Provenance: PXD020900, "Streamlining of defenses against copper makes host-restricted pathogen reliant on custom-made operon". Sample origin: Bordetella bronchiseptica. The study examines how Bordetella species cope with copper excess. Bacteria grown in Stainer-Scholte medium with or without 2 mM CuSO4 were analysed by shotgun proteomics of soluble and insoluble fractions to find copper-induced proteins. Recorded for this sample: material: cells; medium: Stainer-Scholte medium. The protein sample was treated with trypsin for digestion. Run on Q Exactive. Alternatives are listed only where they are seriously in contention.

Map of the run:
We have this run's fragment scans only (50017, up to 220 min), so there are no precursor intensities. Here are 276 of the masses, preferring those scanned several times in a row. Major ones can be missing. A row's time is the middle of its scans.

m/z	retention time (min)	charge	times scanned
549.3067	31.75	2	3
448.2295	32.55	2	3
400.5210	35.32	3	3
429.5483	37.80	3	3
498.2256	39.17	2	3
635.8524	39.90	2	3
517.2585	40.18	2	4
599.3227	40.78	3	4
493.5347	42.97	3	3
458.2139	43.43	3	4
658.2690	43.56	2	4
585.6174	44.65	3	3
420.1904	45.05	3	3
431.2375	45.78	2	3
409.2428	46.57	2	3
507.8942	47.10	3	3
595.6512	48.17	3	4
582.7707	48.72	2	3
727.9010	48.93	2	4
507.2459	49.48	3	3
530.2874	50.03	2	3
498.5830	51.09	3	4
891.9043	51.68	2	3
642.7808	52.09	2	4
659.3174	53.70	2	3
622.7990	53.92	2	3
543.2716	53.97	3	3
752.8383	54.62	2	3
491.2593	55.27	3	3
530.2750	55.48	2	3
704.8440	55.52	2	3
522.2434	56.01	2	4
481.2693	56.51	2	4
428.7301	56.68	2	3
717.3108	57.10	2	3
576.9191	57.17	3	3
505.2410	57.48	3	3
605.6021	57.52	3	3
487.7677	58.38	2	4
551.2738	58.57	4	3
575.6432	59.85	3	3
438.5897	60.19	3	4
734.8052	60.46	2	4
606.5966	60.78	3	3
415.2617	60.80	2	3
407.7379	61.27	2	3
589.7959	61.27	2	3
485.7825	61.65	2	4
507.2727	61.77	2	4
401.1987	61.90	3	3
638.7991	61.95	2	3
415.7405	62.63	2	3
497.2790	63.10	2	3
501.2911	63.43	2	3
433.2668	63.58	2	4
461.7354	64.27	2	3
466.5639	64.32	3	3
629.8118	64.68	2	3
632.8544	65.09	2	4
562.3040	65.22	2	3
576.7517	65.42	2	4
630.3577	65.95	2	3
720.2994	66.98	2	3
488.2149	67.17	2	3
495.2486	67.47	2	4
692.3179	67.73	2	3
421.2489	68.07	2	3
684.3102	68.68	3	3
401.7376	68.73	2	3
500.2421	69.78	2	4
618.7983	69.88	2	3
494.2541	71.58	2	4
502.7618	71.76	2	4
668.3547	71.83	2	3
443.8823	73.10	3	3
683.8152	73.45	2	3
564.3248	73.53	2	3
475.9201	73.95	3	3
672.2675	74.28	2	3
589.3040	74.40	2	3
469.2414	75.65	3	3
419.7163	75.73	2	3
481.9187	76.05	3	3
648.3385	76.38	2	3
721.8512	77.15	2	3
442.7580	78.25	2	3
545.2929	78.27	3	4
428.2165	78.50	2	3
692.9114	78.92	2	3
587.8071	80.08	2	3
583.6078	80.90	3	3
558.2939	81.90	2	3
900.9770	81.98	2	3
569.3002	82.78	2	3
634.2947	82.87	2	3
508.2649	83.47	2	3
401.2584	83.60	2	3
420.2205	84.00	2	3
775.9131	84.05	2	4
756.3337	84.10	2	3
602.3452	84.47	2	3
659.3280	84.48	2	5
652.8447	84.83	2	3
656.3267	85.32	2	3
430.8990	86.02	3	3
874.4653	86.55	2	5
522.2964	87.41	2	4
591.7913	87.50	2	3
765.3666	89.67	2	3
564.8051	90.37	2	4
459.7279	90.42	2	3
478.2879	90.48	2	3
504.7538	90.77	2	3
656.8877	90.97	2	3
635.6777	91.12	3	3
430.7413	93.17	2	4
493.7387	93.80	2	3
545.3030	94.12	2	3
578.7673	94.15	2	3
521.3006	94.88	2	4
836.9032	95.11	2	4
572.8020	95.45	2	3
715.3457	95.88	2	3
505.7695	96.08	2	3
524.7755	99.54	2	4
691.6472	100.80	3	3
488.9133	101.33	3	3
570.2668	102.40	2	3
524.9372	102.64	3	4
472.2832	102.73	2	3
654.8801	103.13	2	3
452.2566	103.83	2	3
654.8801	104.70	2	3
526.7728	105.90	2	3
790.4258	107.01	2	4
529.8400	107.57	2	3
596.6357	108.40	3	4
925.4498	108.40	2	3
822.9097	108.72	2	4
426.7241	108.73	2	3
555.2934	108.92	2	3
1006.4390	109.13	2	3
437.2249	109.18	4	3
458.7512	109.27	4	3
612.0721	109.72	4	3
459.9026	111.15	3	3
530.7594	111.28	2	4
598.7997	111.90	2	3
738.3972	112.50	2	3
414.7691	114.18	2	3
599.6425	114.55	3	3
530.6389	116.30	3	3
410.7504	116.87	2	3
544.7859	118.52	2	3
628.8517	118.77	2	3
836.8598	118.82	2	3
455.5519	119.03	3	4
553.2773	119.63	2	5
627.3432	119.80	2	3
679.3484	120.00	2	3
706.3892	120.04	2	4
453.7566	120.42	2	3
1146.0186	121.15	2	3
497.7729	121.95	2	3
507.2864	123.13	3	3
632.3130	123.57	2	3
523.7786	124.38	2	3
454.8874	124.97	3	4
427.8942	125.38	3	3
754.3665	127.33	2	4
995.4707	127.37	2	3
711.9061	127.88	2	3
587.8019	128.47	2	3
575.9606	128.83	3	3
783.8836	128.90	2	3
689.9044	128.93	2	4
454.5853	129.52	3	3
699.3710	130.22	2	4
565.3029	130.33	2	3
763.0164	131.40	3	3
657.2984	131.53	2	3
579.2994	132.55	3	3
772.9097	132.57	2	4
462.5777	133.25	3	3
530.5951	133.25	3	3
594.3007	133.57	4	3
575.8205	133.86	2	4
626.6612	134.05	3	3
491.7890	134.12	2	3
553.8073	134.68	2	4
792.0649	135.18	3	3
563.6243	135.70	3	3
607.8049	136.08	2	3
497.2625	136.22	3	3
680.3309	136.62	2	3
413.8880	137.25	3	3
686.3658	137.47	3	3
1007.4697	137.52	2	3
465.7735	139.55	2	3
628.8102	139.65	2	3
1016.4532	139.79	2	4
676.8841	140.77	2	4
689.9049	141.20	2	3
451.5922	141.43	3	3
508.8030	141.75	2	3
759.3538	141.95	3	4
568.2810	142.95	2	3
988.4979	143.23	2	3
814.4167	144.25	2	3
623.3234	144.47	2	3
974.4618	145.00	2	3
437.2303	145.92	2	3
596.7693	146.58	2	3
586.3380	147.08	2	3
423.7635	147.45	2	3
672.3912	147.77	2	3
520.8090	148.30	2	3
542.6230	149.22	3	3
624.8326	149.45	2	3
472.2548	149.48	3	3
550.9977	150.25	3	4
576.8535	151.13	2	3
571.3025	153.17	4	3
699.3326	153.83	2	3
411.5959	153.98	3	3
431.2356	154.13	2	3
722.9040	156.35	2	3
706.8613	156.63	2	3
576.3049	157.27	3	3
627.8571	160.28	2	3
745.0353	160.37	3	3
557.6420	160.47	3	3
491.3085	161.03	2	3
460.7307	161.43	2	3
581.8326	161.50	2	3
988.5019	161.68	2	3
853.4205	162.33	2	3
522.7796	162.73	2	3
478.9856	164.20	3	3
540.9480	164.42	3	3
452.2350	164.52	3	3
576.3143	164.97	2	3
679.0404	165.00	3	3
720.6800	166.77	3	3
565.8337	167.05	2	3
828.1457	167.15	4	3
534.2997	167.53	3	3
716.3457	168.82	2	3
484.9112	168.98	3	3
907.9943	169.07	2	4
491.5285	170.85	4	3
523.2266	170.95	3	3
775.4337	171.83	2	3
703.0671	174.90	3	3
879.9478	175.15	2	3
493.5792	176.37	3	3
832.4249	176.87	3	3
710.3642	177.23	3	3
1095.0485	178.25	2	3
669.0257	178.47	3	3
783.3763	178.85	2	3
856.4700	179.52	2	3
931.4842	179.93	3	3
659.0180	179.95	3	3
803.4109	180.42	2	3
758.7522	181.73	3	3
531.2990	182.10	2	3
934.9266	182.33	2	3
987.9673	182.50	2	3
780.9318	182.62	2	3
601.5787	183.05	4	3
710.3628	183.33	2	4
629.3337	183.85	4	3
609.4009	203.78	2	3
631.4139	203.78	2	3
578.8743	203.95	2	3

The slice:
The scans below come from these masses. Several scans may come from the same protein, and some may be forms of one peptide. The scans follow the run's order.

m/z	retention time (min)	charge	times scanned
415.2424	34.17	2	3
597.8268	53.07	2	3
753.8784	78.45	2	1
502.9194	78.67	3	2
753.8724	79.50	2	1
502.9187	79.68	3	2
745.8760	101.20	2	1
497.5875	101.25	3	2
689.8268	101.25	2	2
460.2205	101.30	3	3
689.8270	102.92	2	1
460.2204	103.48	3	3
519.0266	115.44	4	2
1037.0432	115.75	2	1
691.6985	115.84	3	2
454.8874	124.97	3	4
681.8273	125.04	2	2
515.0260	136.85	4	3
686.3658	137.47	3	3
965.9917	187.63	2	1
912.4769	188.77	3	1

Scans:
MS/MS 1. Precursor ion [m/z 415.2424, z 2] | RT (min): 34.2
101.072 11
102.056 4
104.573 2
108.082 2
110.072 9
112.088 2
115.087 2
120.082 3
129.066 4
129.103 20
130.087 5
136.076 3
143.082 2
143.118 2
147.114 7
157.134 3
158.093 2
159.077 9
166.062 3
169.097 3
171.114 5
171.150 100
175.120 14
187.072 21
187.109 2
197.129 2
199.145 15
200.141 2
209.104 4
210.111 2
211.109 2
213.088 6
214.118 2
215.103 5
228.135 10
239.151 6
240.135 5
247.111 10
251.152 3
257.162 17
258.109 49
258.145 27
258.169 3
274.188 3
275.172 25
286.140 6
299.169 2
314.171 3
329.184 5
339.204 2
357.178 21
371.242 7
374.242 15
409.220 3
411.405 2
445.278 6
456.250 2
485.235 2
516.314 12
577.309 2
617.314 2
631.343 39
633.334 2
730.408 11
Matched peaks:
y1 147.114
y2 275.172
y3 374.242
y4 445.278
y5 516.314
y6 631.343
y7 730.408
b2 199.145
b3 314.171
b5 456.250
y1-H2O 129.103
y1-NH3 130.087
y2-H2O 257.162
y2-NH3 258.145
a2 171.150
int AA-CO 115.087
int AA 143.082
int AV-CO 143.118
int DA-CO 159.077
int AV 171.114
int DA 187.072
int VD-CO 187.109
int VQ-CO 200.141
int VD 215.103
int VQ 228.135
int DAA 258.109
int VDA 286.140
int VDAA 357.178
imm(Q) 101.072
Leading candidate: VVDAAVQK
Chance of being right: 0.99

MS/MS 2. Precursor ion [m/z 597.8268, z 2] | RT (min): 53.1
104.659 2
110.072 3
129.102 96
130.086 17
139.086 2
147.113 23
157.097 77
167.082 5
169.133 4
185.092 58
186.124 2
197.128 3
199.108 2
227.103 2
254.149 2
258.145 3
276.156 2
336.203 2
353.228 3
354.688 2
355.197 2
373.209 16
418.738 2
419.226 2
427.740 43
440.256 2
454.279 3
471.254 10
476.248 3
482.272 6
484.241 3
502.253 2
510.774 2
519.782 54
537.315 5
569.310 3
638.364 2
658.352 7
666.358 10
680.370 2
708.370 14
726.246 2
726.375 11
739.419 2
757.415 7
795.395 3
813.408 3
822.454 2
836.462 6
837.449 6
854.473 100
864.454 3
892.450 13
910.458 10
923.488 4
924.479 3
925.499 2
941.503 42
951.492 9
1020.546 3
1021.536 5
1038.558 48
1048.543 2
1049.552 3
Matched peaks:
y1 147.113
y2 276.156
y3 373.209
y4 502.253
y5 658.352
y6 757.415
y7 854.473
y7(2+) 427.740
y8 941.503
y8(2+) 471.254
y9 1038.558
y9(2+) 519.782
b2 157.097
b3 254.149
b8 822.454
b10 1048.543
y1-NH3 130.086
y2-H2O 258.145
y3-H2O 355.197
y4-H2O 484.241
y7-H2O 836.462
y7-NH3 837.449
y7-H2O(2+) 418.738
y7-NH3(2+) 419.226
y8-H2O 923.488
y8-NH3 924.479
y9-H2O 1020.546
y9-NH3 1021.536
y9-H2O(2+) 510.774
b2-H2O 139.086
a2 129.102
int PS-H2O 167.082
int VP-CO 169.133
int PS 185.092
int VP 197.128
int EP-CO 199.108
int EP 227.103
int PVR 353.228
int PVRE 482.272
int PSPVR 537.315
int PSPVRE 666.358
int PVREPE 708.370
b10 M+1 1049.552
Leading candidate: GVPSPVREPEK
Chance of being right: 0.99

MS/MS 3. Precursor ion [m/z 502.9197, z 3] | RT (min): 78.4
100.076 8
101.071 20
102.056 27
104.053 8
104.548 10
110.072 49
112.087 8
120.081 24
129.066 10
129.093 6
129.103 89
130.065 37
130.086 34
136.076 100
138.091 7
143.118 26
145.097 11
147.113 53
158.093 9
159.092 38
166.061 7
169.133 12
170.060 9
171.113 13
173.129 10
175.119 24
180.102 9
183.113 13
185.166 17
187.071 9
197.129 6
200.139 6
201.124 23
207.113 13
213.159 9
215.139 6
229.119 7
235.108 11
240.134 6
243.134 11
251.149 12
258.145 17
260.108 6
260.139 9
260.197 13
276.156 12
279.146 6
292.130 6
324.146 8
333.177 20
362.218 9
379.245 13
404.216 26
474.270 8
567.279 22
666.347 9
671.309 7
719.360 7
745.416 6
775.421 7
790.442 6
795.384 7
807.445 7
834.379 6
Matched peaks:
y1 147.113
y2 276.156
y3 333.177
y4 404.216
y5 567.279
y6 666.347
y7 795.384
b3 379.245
y1-H2O 129.103
y1-NH3 130.086
y2-H2O 258.145
b3-NH3 362.218
int YAG 292.130
imm(E) 102.056
imm(M) 104.053
imm(H) 110.072
imm(Y) 136.076
imm(W) 159.092
Leading candidate: KIHWM(ox)EVYAGEK
Chance of being right: 0.99

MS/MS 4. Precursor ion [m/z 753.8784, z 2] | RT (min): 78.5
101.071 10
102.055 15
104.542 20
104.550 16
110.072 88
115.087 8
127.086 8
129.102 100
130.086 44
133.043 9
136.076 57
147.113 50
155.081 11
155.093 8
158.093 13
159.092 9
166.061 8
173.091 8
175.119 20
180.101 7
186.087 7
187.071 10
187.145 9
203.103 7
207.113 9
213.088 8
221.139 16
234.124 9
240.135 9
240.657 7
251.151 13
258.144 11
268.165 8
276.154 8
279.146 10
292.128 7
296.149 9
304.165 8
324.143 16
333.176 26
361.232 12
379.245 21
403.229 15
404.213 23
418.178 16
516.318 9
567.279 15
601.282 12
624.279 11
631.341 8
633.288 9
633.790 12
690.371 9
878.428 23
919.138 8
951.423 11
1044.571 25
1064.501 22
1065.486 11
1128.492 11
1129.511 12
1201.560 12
The same neutral mass as scan 3, in a different charge state and at about the same time. Shared peaks include that scan's b3, y1, y2, y3, y4 and y5.
Matched peaks:
y1 147.113
y2 276.154
y3 333.176
y4 404.213
y5 567.279
y9 1128.492
y10(2+) 633.288
b3 379.245
y1-H2O 129.102
y1-NH3 130.086
y2-H2O 258.144
y8-CH4SO 878.428
y9-CH4SO 1064.501
y10-CH4SO 1201.560
y10-CH4SO(2+) 601.282
y10-H2O(2+) 624.279
b3-H2O 361.232
int YAG 292.128
imm(E) 102.055
imm(H) 110.072
imm(Y) 136.076
imm(W) 159.092
y10(2+) M+1 633.790
Leading candidate: KIHWM(ox)EVYAGEK
Chance of being right: 0.90

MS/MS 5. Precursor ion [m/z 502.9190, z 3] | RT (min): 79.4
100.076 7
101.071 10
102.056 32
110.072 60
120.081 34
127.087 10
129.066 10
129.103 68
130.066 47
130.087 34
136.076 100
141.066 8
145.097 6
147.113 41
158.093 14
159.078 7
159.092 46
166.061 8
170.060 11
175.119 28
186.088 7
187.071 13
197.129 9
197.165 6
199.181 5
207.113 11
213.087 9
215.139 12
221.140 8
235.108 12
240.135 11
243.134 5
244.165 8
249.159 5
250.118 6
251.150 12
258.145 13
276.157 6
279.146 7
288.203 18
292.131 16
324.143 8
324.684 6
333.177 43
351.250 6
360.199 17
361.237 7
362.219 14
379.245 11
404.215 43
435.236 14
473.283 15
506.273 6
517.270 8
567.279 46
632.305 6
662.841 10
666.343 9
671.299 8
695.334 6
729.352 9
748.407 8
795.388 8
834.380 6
The same precursor as scan 3. The peaks in common include that scan's b3, y1, y2, y3, y4, y5, y6 and y7.
Matched peaks:
y1 147.113
y2 276.157
y3 333.177
y4 404.215
y5 567.279
y6 666.343
y7 795.388
b3 379.245
y1-H2O 129.103
y1-NH3 130.087
y2-H2O 258.145
b3-H2O 361.237
b3-NH3 362.219
b5-NH3 695.334
a3 351.250
int AG-CO 101.071
int AG 129.066
int GE-CO 159.078
int GE 187.071
int YA-CO 207.113
int YA 235.108
int IH 251.150
int YAG 292.131
int HW 324.143
imm(E) 102.056
imm(H) 110.072
imm(Y) 136.076
imm(W) 159.092
Leading candidate: KIHWM(ox)EVYAGEK
Chance of being right: 0.99

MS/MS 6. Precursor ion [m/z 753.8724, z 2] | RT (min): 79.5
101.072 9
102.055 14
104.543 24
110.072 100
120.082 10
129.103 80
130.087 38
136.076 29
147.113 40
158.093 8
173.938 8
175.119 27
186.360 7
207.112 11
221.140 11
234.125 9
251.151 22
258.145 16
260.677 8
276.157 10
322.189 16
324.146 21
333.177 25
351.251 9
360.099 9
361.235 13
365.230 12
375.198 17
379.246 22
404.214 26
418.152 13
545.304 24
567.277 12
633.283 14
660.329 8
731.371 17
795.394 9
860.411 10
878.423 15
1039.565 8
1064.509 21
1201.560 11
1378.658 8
Same neutral mass as scan 5, at another charge and at about the same time. Recurring here: scan 5's b3, y1, y2, y3, y4, y5 and y7.
Matched peaks:
y1 147.113
y2 276.157
y3 333.177
y4 404.214
y5 567.277
y7 795.394
y10(2+) 633.283
y11 1378.658
b3 379.246
y1-H2O 129.103
y1-NH3 130.087
y2-H2O 258.145
y8-CH4SO 878.423
y9-CH4SO 1064.509
y10-CH4SO 1201.560
b3-H2O 361.235
a3 351.251
int IH 251.151
int HW 324.146
imm(E) 102.055
imm(H) 110.072
imm(Y) 136.076
Leading candidate: KIHWM(ox)EVYAGEK
Chance of being right: 0.99

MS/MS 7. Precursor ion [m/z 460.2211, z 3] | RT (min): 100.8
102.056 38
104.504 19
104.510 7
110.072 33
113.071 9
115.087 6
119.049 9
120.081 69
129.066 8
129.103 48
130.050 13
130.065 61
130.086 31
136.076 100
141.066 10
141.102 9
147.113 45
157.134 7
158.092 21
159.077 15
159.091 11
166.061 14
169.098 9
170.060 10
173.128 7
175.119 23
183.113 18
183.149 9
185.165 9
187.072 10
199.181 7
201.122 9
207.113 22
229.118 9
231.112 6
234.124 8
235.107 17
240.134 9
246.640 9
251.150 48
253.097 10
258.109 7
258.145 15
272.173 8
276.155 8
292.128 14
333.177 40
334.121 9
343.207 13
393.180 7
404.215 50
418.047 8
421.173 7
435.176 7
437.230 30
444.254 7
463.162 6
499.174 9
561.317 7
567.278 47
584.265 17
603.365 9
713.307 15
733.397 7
Against scan 6, the neutral mass is about 128.09 Da lighter. The peaks in common include that scan's y1, y2, y3, y4 and y5. Shifted by that mass: scan 6's b3 to 251.150 (b2 here).
Matched peaks:
y1 147.113
y2 276.155
y3 333.177
y4 404.215
y5 567.278
b2 251.150
b3 437.230
b4 584.265
b5 713.307
y1-H2O 129.103
y1-NH3 130.086
y2-H2O 258.145
int AG 129.066
int GE-CO 159.077
int GE 187.072
int EV-CO 201.122
int YA-CO 207.113
int EV 229.118
int YA 235.107
int AGE 258.109
int YAG 292.128
int WM(ox) 334.121
int YAGE 421.173
int WM(ox)E 463.162
imm(E) 102.056
imm(H) 110.072
imm(Y) 136.076
imm(W) 159.091
Leading candidate: IHWM(ox)EVYAGEK
Chance of being right: 0.99

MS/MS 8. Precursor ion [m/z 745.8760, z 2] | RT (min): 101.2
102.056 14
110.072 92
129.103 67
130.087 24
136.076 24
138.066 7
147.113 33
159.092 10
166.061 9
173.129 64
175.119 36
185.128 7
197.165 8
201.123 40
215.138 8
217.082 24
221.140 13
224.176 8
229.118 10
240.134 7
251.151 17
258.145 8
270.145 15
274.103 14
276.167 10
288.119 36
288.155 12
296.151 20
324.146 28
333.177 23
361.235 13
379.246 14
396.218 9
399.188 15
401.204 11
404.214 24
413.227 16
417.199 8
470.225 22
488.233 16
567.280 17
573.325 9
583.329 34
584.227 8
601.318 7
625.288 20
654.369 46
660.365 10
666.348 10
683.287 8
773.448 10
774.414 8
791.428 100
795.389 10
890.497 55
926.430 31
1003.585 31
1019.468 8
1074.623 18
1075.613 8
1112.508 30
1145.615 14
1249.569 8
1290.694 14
Against scan 6, the neutral mass is about 15.99 Da lighter. The peaks in common include that scan's b3, y1, y3, y4, y5 and y7. Moved by the same mass, divided by the ion's charge: scan 6's y10(2+) to 625.288.
Matched peaks:
y1 147.113
y3 333.177
y4 404.214
y5 567.280
y6 666.348
y7 795.389
y8 926.430
y9 1112.508
y10 1249.569
y10(2+) 625.288
b3 379.246
y1-H2O 129.103
y1-NH3 130.087
y2-H2O 258.145
b2-H2O 224.176
b3-H2O 361.235
int HWME 584.227
imm(E) 102.056
imm(H) 110.072
imm(Y) 136.076
imm(W) 159.092
Leading candidate: KIHWMEVYAGEK
Chance of being right: 0.99
Probable second peptide in the scan: SLSEALVHAGIHTR, charge 2, m/z 745.91; its peaks: y1 175.119, b2 201.123, y2 276.167, b3 288.155, y3 413.227, b4 417.199, b5 488.233, y5 583.329, b6 601.318, y6 654.369, y7 791.428, y8 890.497, y9 1003.585, y10 1074.623, y12 1290.694

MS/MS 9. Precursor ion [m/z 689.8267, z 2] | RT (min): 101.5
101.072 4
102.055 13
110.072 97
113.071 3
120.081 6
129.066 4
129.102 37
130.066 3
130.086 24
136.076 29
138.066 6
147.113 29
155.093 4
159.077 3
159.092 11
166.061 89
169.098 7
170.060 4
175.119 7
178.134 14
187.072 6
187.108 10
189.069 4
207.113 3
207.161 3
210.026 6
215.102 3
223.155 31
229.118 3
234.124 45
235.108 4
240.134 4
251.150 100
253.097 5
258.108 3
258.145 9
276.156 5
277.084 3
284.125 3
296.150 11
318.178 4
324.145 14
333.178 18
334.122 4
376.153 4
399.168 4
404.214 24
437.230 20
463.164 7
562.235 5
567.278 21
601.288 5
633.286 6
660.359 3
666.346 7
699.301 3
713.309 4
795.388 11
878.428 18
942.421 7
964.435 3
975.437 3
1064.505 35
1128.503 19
Same neutral mass as scan 7, at another charge. Recurring here: scan 7's b2, b3, b5, y1, y2, y3, y4 and y5.
Matched peaks:
y1 147.113
y2 276.156
y3 333.178
y4 404.214
y5 567.278
y6 666.346
y7 795.388
y8 942.421
y9 1128.503
y10(2+) 633.286
b2 251.150
b3 437.230
b5 713.309
b7 975.437
y1-H2O 129.102
y1-NH3 130.086
y2-H2O 258.145
y8-CH4SO 878.428
y9-CH4SO 1064.505
y10-CH4SO(2+) 601.288
a2 223.155
int AG-CO 101.072
int AG 129.066
int GE-CO 159.077
int GE 187.072
int YA-CO 207.113
int EV 229.118
int YA 235.108
int AGE 258.108
int M(ox)E 277.084
int HW-CO 296.150
int HW 324.145
int WM(ox) 334.122
int M(ox)EV 376.153
int WM(ox)E 463.164
int WM(ox)EV 562.235
imm(E) 102.055
imm(H) 110.072
imm(Y) 136.076
imm(W) 159.092
Leading candidate: IHWM(ox)EVYAGEK
Chance of being right: 0.99

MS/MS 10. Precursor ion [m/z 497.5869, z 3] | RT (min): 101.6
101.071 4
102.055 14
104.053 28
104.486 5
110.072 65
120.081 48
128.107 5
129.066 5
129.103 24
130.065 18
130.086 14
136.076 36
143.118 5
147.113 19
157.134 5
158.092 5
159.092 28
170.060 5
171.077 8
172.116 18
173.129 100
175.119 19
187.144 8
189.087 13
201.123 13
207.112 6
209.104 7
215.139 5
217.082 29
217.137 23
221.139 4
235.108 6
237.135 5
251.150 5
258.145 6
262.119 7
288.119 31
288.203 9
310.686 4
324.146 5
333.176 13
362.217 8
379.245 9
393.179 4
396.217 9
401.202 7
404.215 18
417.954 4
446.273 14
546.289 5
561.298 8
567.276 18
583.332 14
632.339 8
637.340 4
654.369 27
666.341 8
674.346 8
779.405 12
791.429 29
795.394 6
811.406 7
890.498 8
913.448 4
The same neutral mass as scan 8, in a different charge state and at about the same time. Recurring here: scan 8's b3, y1, y3, y4, y5, y6 and y7.
Matched peaks:
y1 147.113
y3 333.176
y4 404.215
y5 567.276
y6 666.341
y7 795.394
b3 379.245
y1-H2O 129.103
y1-NH3 130.086
y2-H2O 258.145
b3-NH3 362.217
imm(E) 102.055
imm(M) 104.053
imm(H) 110.072
imm(Y) 136.076
imm(W) 159.092
Leading candidate: KIHWMEVYAGEK
Chance of being right: 0.99
Probable second peptide in the scan: SLSEALVHAGIHTR, charge 3, m/z 497.61; its peaks: y1 175.119, b2 201.123, y5 583.332, y6 654.369, y7 791.429, y8 890.498

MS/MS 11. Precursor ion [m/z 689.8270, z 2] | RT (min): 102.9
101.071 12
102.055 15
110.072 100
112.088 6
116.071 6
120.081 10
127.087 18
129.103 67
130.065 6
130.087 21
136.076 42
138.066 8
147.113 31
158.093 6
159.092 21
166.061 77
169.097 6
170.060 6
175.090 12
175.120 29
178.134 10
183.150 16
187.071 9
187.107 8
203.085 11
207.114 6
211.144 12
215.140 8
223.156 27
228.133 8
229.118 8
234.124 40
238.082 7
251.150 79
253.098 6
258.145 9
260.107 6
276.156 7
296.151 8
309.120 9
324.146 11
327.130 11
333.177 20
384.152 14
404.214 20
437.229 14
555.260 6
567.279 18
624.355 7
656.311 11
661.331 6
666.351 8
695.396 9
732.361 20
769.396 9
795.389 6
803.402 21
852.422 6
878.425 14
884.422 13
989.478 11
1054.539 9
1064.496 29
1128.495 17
Same precursor as scan 9. Shared peaks include that scan's y1, y2, y3, y4, y5, y6, y7 and y9.
Matched peaks:
y1 147.113
y2 276.156
y3 333.177
y4 404.214
y5 567.279
y6 666.351
y7 795.389
y9 1128.495
b2 251.150
b3 437.229
y1-H2O 129.103
y1-NH3 130.087
y2-H2O 258.145
y8-CH4SO 878.425
a2 223.156
int GE 187.071
int EV 229.118
int HW-CO 296.151
int HW 324.146
imm(E) 102.055
imm(H) 110.072
imm(Y) 136.076
imm(W) 159.092
Leading candidate: IHWM(ox)EVYAGEK
Chance of being right: 0.99
Probable second peptide in the scan: AMGEWAASQGVDR, charge 2, m/z 689.31; its peaks: y1 175.120, b2 203.085, b3 260.107, y6 661.331, y7 732.361, y8 803.402, y9 989.478

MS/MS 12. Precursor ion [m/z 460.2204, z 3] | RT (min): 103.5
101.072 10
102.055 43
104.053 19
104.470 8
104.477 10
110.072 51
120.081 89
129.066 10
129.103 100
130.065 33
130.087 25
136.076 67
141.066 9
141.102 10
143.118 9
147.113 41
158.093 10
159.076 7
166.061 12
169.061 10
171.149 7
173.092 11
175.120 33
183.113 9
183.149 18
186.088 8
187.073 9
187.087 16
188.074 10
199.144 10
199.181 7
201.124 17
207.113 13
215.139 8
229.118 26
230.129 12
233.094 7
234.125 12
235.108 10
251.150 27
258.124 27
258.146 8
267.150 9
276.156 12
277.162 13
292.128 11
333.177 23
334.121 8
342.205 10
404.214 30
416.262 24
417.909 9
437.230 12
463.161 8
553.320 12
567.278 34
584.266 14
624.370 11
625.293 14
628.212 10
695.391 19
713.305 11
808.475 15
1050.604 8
The same neutral mass as scan 11, in a different charge state. Recurring here: that scan's b2, b3, y1, y2, y3, y4 and y5.
Matched peaks:
y1 147.113
y2 276.156
y3 333.177
y4 404.214
y5 567.278
b2 251.150
b3 437.230
b4 584.266
b5 713.305
y1-H2O 129.103
y1-NH3 130.087
y2-H2O 258.146
int YAG 292.128
int WM(ox)E 463.161
imm(E) 102.055
imm(M) 104.053
imm(H) 110.072
imm(Y) 136.076
Leading candidate: IHWM(ox)EVYAGEK
Chance of being right: 0.99
Probable second peptide in the scan: KVVELLAAHGLAR, charge 3, m/z 459.62; its peaks: y1 175.120, y4 416.262, y5 553.320, y7 695.391, y8 808.475, y10 1050.604

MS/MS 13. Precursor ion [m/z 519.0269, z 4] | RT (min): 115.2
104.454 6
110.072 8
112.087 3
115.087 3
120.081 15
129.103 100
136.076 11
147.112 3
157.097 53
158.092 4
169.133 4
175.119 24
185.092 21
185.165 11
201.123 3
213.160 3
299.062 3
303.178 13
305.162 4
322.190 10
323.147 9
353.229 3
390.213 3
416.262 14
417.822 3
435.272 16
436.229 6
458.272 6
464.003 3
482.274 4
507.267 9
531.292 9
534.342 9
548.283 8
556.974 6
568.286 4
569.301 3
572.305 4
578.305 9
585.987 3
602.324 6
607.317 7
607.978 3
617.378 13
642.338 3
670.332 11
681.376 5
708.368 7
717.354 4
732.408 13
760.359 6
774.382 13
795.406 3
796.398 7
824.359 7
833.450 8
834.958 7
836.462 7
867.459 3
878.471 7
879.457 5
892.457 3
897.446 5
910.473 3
Matched peaks:
y1 175.119
y2 322.190
y3 435.272
y4 534.342
y5 681.376
y6 796.398
y7 897.446
y14(3+) 578.305
y15(2+) 910.473
y15(3+) 607.317
b2 157.097
y1-NH3 158.092
y2-NH3 305.162
y5-CH4SO 617.378
y6-CH4SO 732.408
y7-CH4SO 833.450
y15-CH4SO(2+) 878.471
b16-H2O(2+) 867.459
a2 129.103
int PS 185.092
int VI-CO 185.165
int VI 213.160
int PVR 353.229
int PVRE 482.274
int PVREPE 708.368
imm(R-NH3) 112.087
imm(F) 120.081
Leading candidate: GVPSPVREPEKTDM(ox)VIFR
Chance of being right: 0.99
Probable second peptide in the scan: ANHLAYIGDADIGAR, charge 3, m/z 519.60; its peaks: y3 303.178, b3 323.147, y4 416.262, b4 436.229, b5 507.267, y5 531.292, y6 602.324, b6 670.332, y7 717.354

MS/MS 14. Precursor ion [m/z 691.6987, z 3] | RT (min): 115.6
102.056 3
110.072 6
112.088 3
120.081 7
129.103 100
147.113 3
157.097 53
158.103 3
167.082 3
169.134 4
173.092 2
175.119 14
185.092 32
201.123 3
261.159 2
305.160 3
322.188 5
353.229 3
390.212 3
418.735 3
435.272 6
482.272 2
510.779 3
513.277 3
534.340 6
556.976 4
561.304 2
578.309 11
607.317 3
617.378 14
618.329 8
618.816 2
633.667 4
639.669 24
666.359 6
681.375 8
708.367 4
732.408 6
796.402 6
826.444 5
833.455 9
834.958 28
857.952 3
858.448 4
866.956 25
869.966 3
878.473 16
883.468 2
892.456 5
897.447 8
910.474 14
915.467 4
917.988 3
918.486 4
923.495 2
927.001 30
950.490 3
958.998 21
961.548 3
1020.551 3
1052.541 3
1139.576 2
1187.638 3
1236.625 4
Same neutral mass as scan 13, in a different charge state and at about the same time. Shared peaks include that scan's y2, y3, y4, y5, y6, y7, y15(2+) and y15(3+).
Matched peaks:
y1 175.119
y2 322.188
y3 435.272
y4 534.340
y5 681.375
y6 796.402
y7 897.447
y8(2+) 513.277
y14(2+) 866.956
y15(2+) 910.474
y15(3+) 607.317
y16(2+) 958.998
y16(3+) 639.669
b2 157.097
y2-NH3 305.160
y5-CH4SO 617.378
y6-CH4SO 732.408
y7-CH4SO 833.455
y8-CH4SO 961.548
y10-CH4SO 1187.638
y14-CH4SO(2+) 834.958
y14-H2O(2+) 857.952
y14-NH3(2+) 858.448
y15-CH4SO(2+) 878.473
y16-CH4SO(2+) 927.001
y16-NH3(2+) 950.490
a2 129.103
int PS-H2O 167.082
int PS 185.092
int IF 261.159
int PVR 353.229
int PVRE 482.272
int PSPVRE 666.359
int PVREPE 708.367
imm(E) 102.056
imm(R-NH3) 112.088
imm(F) 120.081
Leading candidate: GVPSPVREPEKTDM(ox)VIFR
Chance of being right: 0.99

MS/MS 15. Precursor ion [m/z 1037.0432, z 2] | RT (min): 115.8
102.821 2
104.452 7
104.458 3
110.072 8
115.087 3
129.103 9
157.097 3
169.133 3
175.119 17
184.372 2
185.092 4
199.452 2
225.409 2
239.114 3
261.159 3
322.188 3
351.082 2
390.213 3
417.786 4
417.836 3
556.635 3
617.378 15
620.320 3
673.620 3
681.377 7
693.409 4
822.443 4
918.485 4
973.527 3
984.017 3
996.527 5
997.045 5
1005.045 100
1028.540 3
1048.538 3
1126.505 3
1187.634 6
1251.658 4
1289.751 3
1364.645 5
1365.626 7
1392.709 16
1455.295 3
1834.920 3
The same neutral mass as scan 14, in a different charge state and at about the same time. Shared peaks include that scan's b2, y1, y2 and y5.
Matched peaks:
y1 175.119
y2 322.188
y5 681.377
y10 1251.658
b2 157.097
b7 693.409
b8 822.443
b10 1048.538
b13 1392.709
y5-CH4SO 617.378
a2 129.103
prec-CH4SO(2+) 1005.045
prec-NH3(2+) 1028.540
Leading candidate: GVPSPVREPEKTDM(ox)VIFR
Chance of being right: 0.90

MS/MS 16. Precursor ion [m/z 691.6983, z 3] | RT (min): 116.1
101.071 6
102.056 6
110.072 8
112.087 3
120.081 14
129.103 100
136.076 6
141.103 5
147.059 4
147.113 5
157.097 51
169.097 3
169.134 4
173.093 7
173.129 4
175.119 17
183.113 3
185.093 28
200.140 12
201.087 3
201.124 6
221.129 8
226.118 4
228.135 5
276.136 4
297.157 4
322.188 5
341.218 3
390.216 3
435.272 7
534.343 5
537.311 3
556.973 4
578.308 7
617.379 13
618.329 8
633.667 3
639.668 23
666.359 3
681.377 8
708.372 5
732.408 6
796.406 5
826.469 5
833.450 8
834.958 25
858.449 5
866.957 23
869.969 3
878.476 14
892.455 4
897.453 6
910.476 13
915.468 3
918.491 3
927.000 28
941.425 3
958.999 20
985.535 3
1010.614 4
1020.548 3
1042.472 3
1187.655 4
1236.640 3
The same precursor as scan 14. Recurring here: that scan's y4, y5, y6, y7, y14(2+), y15(2+), y16(2+) and y16(3+).
Matched peaks:
y1 175.119
y2 322.188
y3 435.272
y4 534.343
y5 681.377
y6 796.406
y7 897.453
y14(2+) 866.957
y15(2+) 910.476
y16(2+) 958.999
y16(3+) 639.668
b2 157.097
y5-CH4SO 617.379
y6-CH4SO 732.408
y7-CH4SO 833.450
y14-CH4SO(2+) 834.958
y14-NH3(2+) 858.449
y15-CH4SO(2+) 878.476
y16-CH4SO(2+) 927.000
a2 129.103
int PS 185.093
int PSPVRE 666.359
int PVREPE 708.372
imm(E) 102.056
imm(R-NH3) 112.087
imm(F) 120.081
Leading candidate: GVPSPVREPEKTDM(ox)VIFR
Chance of being right: 0.99

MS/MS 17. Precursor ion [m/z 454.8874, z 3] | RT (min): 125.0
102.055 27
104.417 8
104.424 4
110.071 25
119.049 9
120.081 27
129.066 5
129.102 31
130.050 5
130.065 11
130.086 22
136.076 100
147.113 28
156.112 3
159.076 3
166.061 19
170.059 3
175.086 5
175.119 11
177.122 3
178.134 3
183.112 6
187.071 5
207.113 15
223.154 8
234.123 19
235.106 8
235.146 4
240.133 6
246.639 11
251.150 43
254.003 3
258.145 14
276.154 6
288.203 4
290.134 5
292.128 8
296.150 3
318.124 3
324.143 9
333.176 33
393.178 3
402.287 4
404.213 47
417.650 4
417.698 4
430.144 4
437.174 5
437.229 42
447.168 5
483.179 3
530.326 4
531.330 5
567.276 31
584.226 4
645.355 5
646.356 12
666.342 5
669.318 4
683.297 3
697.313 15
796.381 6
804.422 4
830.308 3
Relative to scan 9, this peptide measures about 16.00 Da lighter. The peaks in common include that scan's b2, b3, y1, y2, y3, y4, y5 and y6. Moved by the same mass: scan 9's b5 to 697.313.
Matched peaks:
y1 147.113
y2 276.154
y3 333.176
y4 404.213
y5 567.276
y6 666.342
b2 251.150
b3 437.229
b5 697.313
b6 796.381
y1-H2O 129.102
y1-NH3 130.086
y2-H2O 258.145
a2 223.154
a5 669.318
int AG 129.066
int GE-CO 159.076
int GE 187.071
int YA-CO 207.113
int YA 235.106
int WM-CO 290.134
int YAG 292.128
int HW-CO 296.150
int WM 318.124
int HW 324.143
int WME 447.168
int HWME 584.226
imm(E) 102.055
imm(H) 110.071
imm(Y) 136.076
Leading candidate: IHWMEVYAGEK
Chance of being right: 0.99

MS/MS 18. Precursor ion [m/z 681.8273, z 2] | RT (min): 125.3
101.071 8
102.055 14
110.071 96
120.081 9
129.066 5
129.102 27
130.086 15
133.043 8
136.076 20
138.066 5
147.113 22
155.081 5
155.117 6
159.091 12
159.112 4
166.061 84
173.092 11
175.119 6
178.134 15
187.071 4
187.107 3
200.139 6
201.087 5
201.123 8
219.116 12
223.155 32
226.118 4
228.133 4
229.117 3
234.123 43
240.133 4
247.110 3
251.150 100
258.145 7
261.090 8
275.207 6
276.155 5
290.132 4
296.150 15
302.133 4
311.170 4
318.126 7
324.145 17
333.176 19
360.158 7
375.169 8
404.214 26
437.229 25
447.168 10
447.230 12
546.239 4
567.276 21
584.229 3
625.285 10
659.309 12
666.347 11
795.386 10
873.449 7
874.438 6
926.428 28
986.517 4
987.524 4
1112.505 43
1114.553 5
The same neutral mass as scan 17, in a different charge state and at about the same time. Shared peaks include scan 17's b2, b3, y1, y2, y3, y4, y5 and y6.
Matched peaks:
y1 147.113
y2 276.155
y3 333.176
y4 404.214
y5 567.276
y6 666.347
y7 795.386
y8 926.428
y9 1112.505
y10(2+) 625.285
b2 251.150
b3 437.229
y1-H2O 129.102
y1-NH3 130.086
y2-H2O 258.145
a2 223.155
int AG-CO 101.071
int AG 129.066
int GE 187.071
int EV-CO 201.123
int EV 229.117
int ME 261.090
int WM-CO 290.132
int HW-CO 296.150
int WM 318.126
int HW 324.145
int MEV 360.158
int WME 447.168
int WMEV 546.239
int HWME 584.229
imm(E) 102.055
imm(H) 110.071
imm(Y) 136.076
imm(W) 159.091
Leading candidate: IHWMEVYAGEK
Chance of being right: 0.99

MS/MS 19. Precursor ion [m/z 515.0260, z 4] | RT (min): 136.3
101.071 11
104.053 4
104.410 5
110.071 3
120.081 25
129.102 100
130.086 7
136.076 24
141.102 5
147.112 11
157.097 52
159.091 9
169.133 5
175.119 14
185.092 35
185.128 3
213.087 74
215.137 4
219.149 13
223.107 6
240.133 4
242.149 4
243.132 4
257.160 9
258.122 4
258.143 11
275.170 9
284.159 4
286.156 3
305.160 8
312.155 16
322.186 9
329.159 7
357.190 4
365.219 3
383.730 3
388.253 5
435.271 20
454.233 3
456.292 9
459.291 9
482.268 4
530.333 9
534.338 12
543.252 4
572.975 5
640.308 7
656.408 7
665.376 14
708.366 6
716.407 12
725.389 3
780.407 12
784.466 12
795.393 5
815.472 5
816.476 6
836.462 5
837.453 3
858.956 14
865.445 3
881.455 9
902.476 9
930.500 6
Relative to scan 15, the neutral mass is about 16.00 Da lighter. Recurring here: scan 15's b2, y1 and y2. Shifted by that mass: scan 15's y5 to 665.376.
Matched peaks:
y1 175.119
y2 322.186
y3 435.271
y4 534.338
y5 665.376
y6 780.407
y7 881.455
y14(2+) 858.956
y14(3+) 572.975
y15(2+) 902.476
b2 157.097
y2-NH3 305.160
a2 129.102
int PS 185.092
int EK-H2O 240.133
int EK 258.143
int VPS 284.159
int PVRE 482.268
int PVREPE 708.366
imm(M) 104.053
imm(F) 120.081
Leading candidate: GVPSPVREPEKTDMVIFR
Chance of being right: 0.99

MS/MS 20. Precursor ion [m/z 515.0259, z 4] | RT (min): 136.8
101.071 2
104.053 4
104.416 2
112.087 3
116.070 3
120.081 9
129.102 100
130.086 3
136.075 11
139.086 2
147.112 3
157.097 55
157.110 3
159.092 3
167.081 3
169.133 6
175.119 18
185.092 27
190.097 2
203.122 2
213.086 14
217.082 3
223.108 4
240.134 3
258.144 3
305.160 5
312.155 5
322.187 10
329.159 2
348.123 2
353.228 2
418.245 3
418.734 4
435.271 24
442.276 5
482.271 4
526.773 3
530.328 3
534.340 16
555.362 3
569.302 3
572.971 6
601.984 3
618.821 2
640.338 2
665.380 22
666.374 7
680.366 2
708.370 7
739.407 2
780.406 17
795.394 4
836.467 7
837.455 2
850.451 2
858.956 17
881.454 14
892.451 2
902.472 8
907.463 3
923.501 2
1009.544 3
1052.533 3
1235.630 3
The same precursor as scan 19. Recurring here: scan 19's y3, y4, y5, y6, y7, y14(2+), y14(3+) and y15(2+).
Matched peaks:
y1 175.119
y2 322.187
y3 435.271
y4 534.340
y5 665.380
y6 780.406
y7 881.454
y8 1009.544
y14(2+) 858.956
y14(3+) 572.971
y15(2+) 902.472
y15(3+) 601.984
b2 157.097
y1-H2O 157.110
y2-NH3 305.160
y3-NH3 418.245
y14-NH3(2+) 850.451
b2-H2O 139.086
a2 129.102
int PS-H2O 167.081
int PS 185.092
int TD 217.082
int EK-H2O 240.134
int EK 258.144
int TDM 348.123
int PVR 353.228
int PVRE 482.271
int PVREPE 708.370
imm(M) 104.053
imm(R-NH3) 112.087
imm(F) 120.081
Leading candidate: GVPSPVREPEKTDMVIFR
Chance of being right: 0.99

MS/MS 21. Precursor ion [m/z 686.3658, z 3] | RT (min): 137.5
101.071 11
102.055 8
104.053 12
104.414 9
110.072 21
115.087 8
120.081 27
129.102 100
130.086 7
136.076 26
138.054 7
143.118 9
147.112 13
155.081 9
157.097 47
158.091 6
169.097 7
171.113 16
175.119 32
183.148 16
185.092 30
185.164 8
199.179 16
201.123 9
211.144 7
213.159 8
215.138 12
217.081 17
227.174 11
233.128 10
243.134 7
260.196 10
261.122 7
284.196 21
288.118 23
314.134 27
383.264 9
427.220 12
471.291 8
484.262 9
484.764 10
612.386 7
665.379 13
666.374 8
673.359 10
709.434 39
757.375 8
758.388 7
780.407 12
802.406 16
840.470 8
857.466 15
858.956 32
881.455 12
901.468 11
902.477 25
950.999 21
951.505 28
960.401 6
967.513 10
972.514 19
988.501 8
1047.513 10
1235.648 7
Same neutral mass as scan 19, in a different charge state. Recurring here: scan 19's b2, y1, y5, y6, y7, y14(2+) and y15(2+).
Matched peaks:
y1 175.119
y5 665.379
y6 780.407
y7 881.455
y10 1235.648
y14(2+) 858.956
y15(2+) 902.477
y16(2+) 950.999
b2 157.097
y1-NH3 158.091
a2 129.102
imm(E) 102.055
imm(M) 104.053
imm(F) 120.081
y16(2+) M+1 951.505
Leading candidate: GVPSPVREPEKTDMVIFR
Chance of being right: 0.90

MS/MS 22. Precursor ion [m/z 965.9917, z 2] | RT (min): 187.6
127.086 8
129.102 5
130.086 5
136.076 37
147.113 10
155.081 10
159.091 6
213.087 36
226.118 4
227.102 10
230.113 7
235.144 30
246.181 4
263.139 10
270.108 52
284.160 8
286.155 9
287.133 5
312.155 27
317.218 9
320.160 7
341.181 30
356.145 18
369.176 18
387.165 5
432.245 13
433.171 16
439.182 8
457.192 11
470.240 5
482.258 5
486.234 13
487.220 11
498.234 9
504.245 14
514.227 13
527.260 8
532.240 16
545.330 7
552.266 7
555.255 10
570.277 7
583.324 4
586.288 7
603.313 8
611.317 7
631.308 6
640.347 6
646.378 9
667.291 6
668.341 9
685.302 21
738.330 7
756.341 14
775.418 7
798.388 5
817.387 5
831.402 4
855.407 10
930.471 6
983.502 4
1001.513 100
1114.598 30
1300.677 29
Matched peaks:
y1 147.113
y2 246.181
y3 317.218
y4 432.245
y5 545.330
y6 646.378
y7 775.418
y9 1001.513
y10 1114.598
y11 1300.677
b2 263.139
b3 320.160
b5 532.240
b6 631.308
b7 817.387
b8 930.471
y1-H2O 129.102
y1-NH3 130.086
y9-H2O 983.502
b5-H2O 514.227
a2 235.144
a5 504.245
a6 603.313
int GP-CO 127.086
int GP 155.081
int PD 213.087
int PE 227.102
int GPD 270.108
int VW 286.155
int PDV 312.155
int PEE 356.145
int GPDV 369.176
int YGPD 433.171
int PEET 457.192
int PDVW 498.234
int PEETL 570.277
int PDVWL 611.317
int PEETLD 685.302
imm(Y) 136.076
imm(W) 159.091
Leading candidate: VYGPDVWLPEETLDAVK
Chance of being right: 0.99

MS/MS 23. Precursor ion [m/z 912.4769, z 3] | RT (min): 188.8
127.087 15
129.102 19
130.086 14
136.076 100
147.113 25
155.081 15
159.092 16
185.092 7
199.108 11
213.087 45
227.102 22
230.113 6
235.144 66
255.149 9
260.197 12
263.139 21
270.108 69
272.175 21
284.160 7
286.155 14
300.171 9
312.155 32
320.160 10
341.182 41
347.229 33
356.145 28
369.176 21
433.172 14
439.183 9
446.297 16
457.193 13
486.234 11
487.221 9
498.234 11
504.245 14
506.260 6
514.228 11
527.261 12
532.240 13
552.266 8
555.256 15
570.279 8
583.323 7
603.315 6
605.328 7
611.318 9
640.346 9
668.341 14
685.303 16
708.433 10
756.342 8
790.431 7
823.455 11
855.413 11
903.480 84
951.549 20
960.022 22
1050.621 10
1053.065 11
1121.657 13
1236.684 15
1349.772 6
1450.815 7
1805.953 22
Compared with scan 22, the neutral mass is about 804.44 Da heavier. The peaks in common include scan 22's b2, b3, b5 and y1. Moved by the same mass: scan 22's y2 to 1050.621 (y9 here), y3 to 1121.657 (y10 here), y4 to 1236.684 (y11 here), y5 to 1349.772 (y12 here), y6 to 1450.815 (y13 here).
Matched peaks:
y1 147.113
y2 260.197
y3 347.229
y4 446.297
y6 708.433
y7 823.455
y8 951.549
y9 1050.621
y10 1121.657
y11 1236.684
y12 1349.772
y13 1450.815
y14(2+) 790.431
y16 1805.953
y16(2+) 903.480
y17(2+) 960.022
y18(2+) 1053.065
b2 263.139
b3 320.160
b5 532.240
y1-H2O 129.102
y1-NH3 130.086
b5-H2O 514.228
a2 235.144
a5 504.245
int GP-CO 127.087
int GP 155.081
int PD-CO 185.092
int PE-CO 199.108
int PD 213.087
int PE 227.102
int GPD 270.108
int WL-CO 272.175
int VW 286.155
int WL 300.171
int PDV 312.155
int PEE 356.145
int GPDV 369.176
int YGPD 433.172
int PEET 457.193
int PDVW 498.234
int VKDY 506.260
int PEETL 570.279
int PDVWL 611.318
int PEETLD 685.303
imm(Y) 136.076
imm(W) 159.092
Leading candidate: VYGPDVWLPEETLDAVKDYVVSIK
Chance of being right: 0.99

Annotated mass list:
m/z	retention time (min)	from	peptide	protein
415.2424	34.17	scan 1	VVDAAVQK	icd
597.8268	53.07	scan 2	GVPSPVREPEK	icd
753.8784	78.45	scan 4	KIHWM(ox)EVYAGEK	icd
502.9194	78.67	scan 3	KIHWM(ox)EVYAGEK	icd
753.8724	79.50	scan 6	KIHWM(ox)EVYAGEK	icd
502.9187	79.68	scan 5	KIHWM(ox)EVYAGEK	icd
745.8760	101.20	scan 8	KIHWMEVYAGEK	icd
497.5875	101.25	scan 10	KIHWMEVYAGEK	icd
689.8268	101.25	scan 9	IHWM(ox)EVYAGEK	icd
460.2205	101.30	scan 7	IHWM(ox)EVYAGEK	icd
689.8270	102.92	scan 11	IHWM(ox)EVYAGEK	icd
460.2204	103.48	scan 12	IHWM(ox)EVYAGEK	icd
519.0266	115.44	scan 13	GVPSPVREPEKTDM(ox)VIFR	icd
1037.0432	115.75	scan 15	GVPSPVREPEKTDM(ox)VIFR	icd
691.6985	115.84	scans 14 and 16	GVPSPVREPEKTDM(ox)VIFR	icd
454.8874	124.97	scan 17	IHWMEVYAGEK	icd
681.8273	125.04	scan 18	IHWMEVYAGEK	icd
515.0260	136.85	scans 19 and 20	GVPSPVREPEKTDMVIFR	icd
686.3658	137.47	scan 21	GVPSPVREPEKTDMVIFR	icd
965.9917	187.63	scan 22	VYGPDVWLPEETLDAVK	icd
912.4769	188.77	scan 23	VYGPDVWLPEETLDAVKDYVVSIK	icd

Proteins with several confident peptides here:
- Scans 1, 2, 3, 4, 5, 6, 7, 8, 9, 10, 11, 12, 13, 14, 15, 16, 17, 18, 19, 20, 21, 22 and 23: 7 peptides of Isocitrate dehydrogenase [NADP] (icd, A0ABR4RLH2). These scans cover residues 50-57, 64-75, 79-102 and 138-155 of its 418 residues.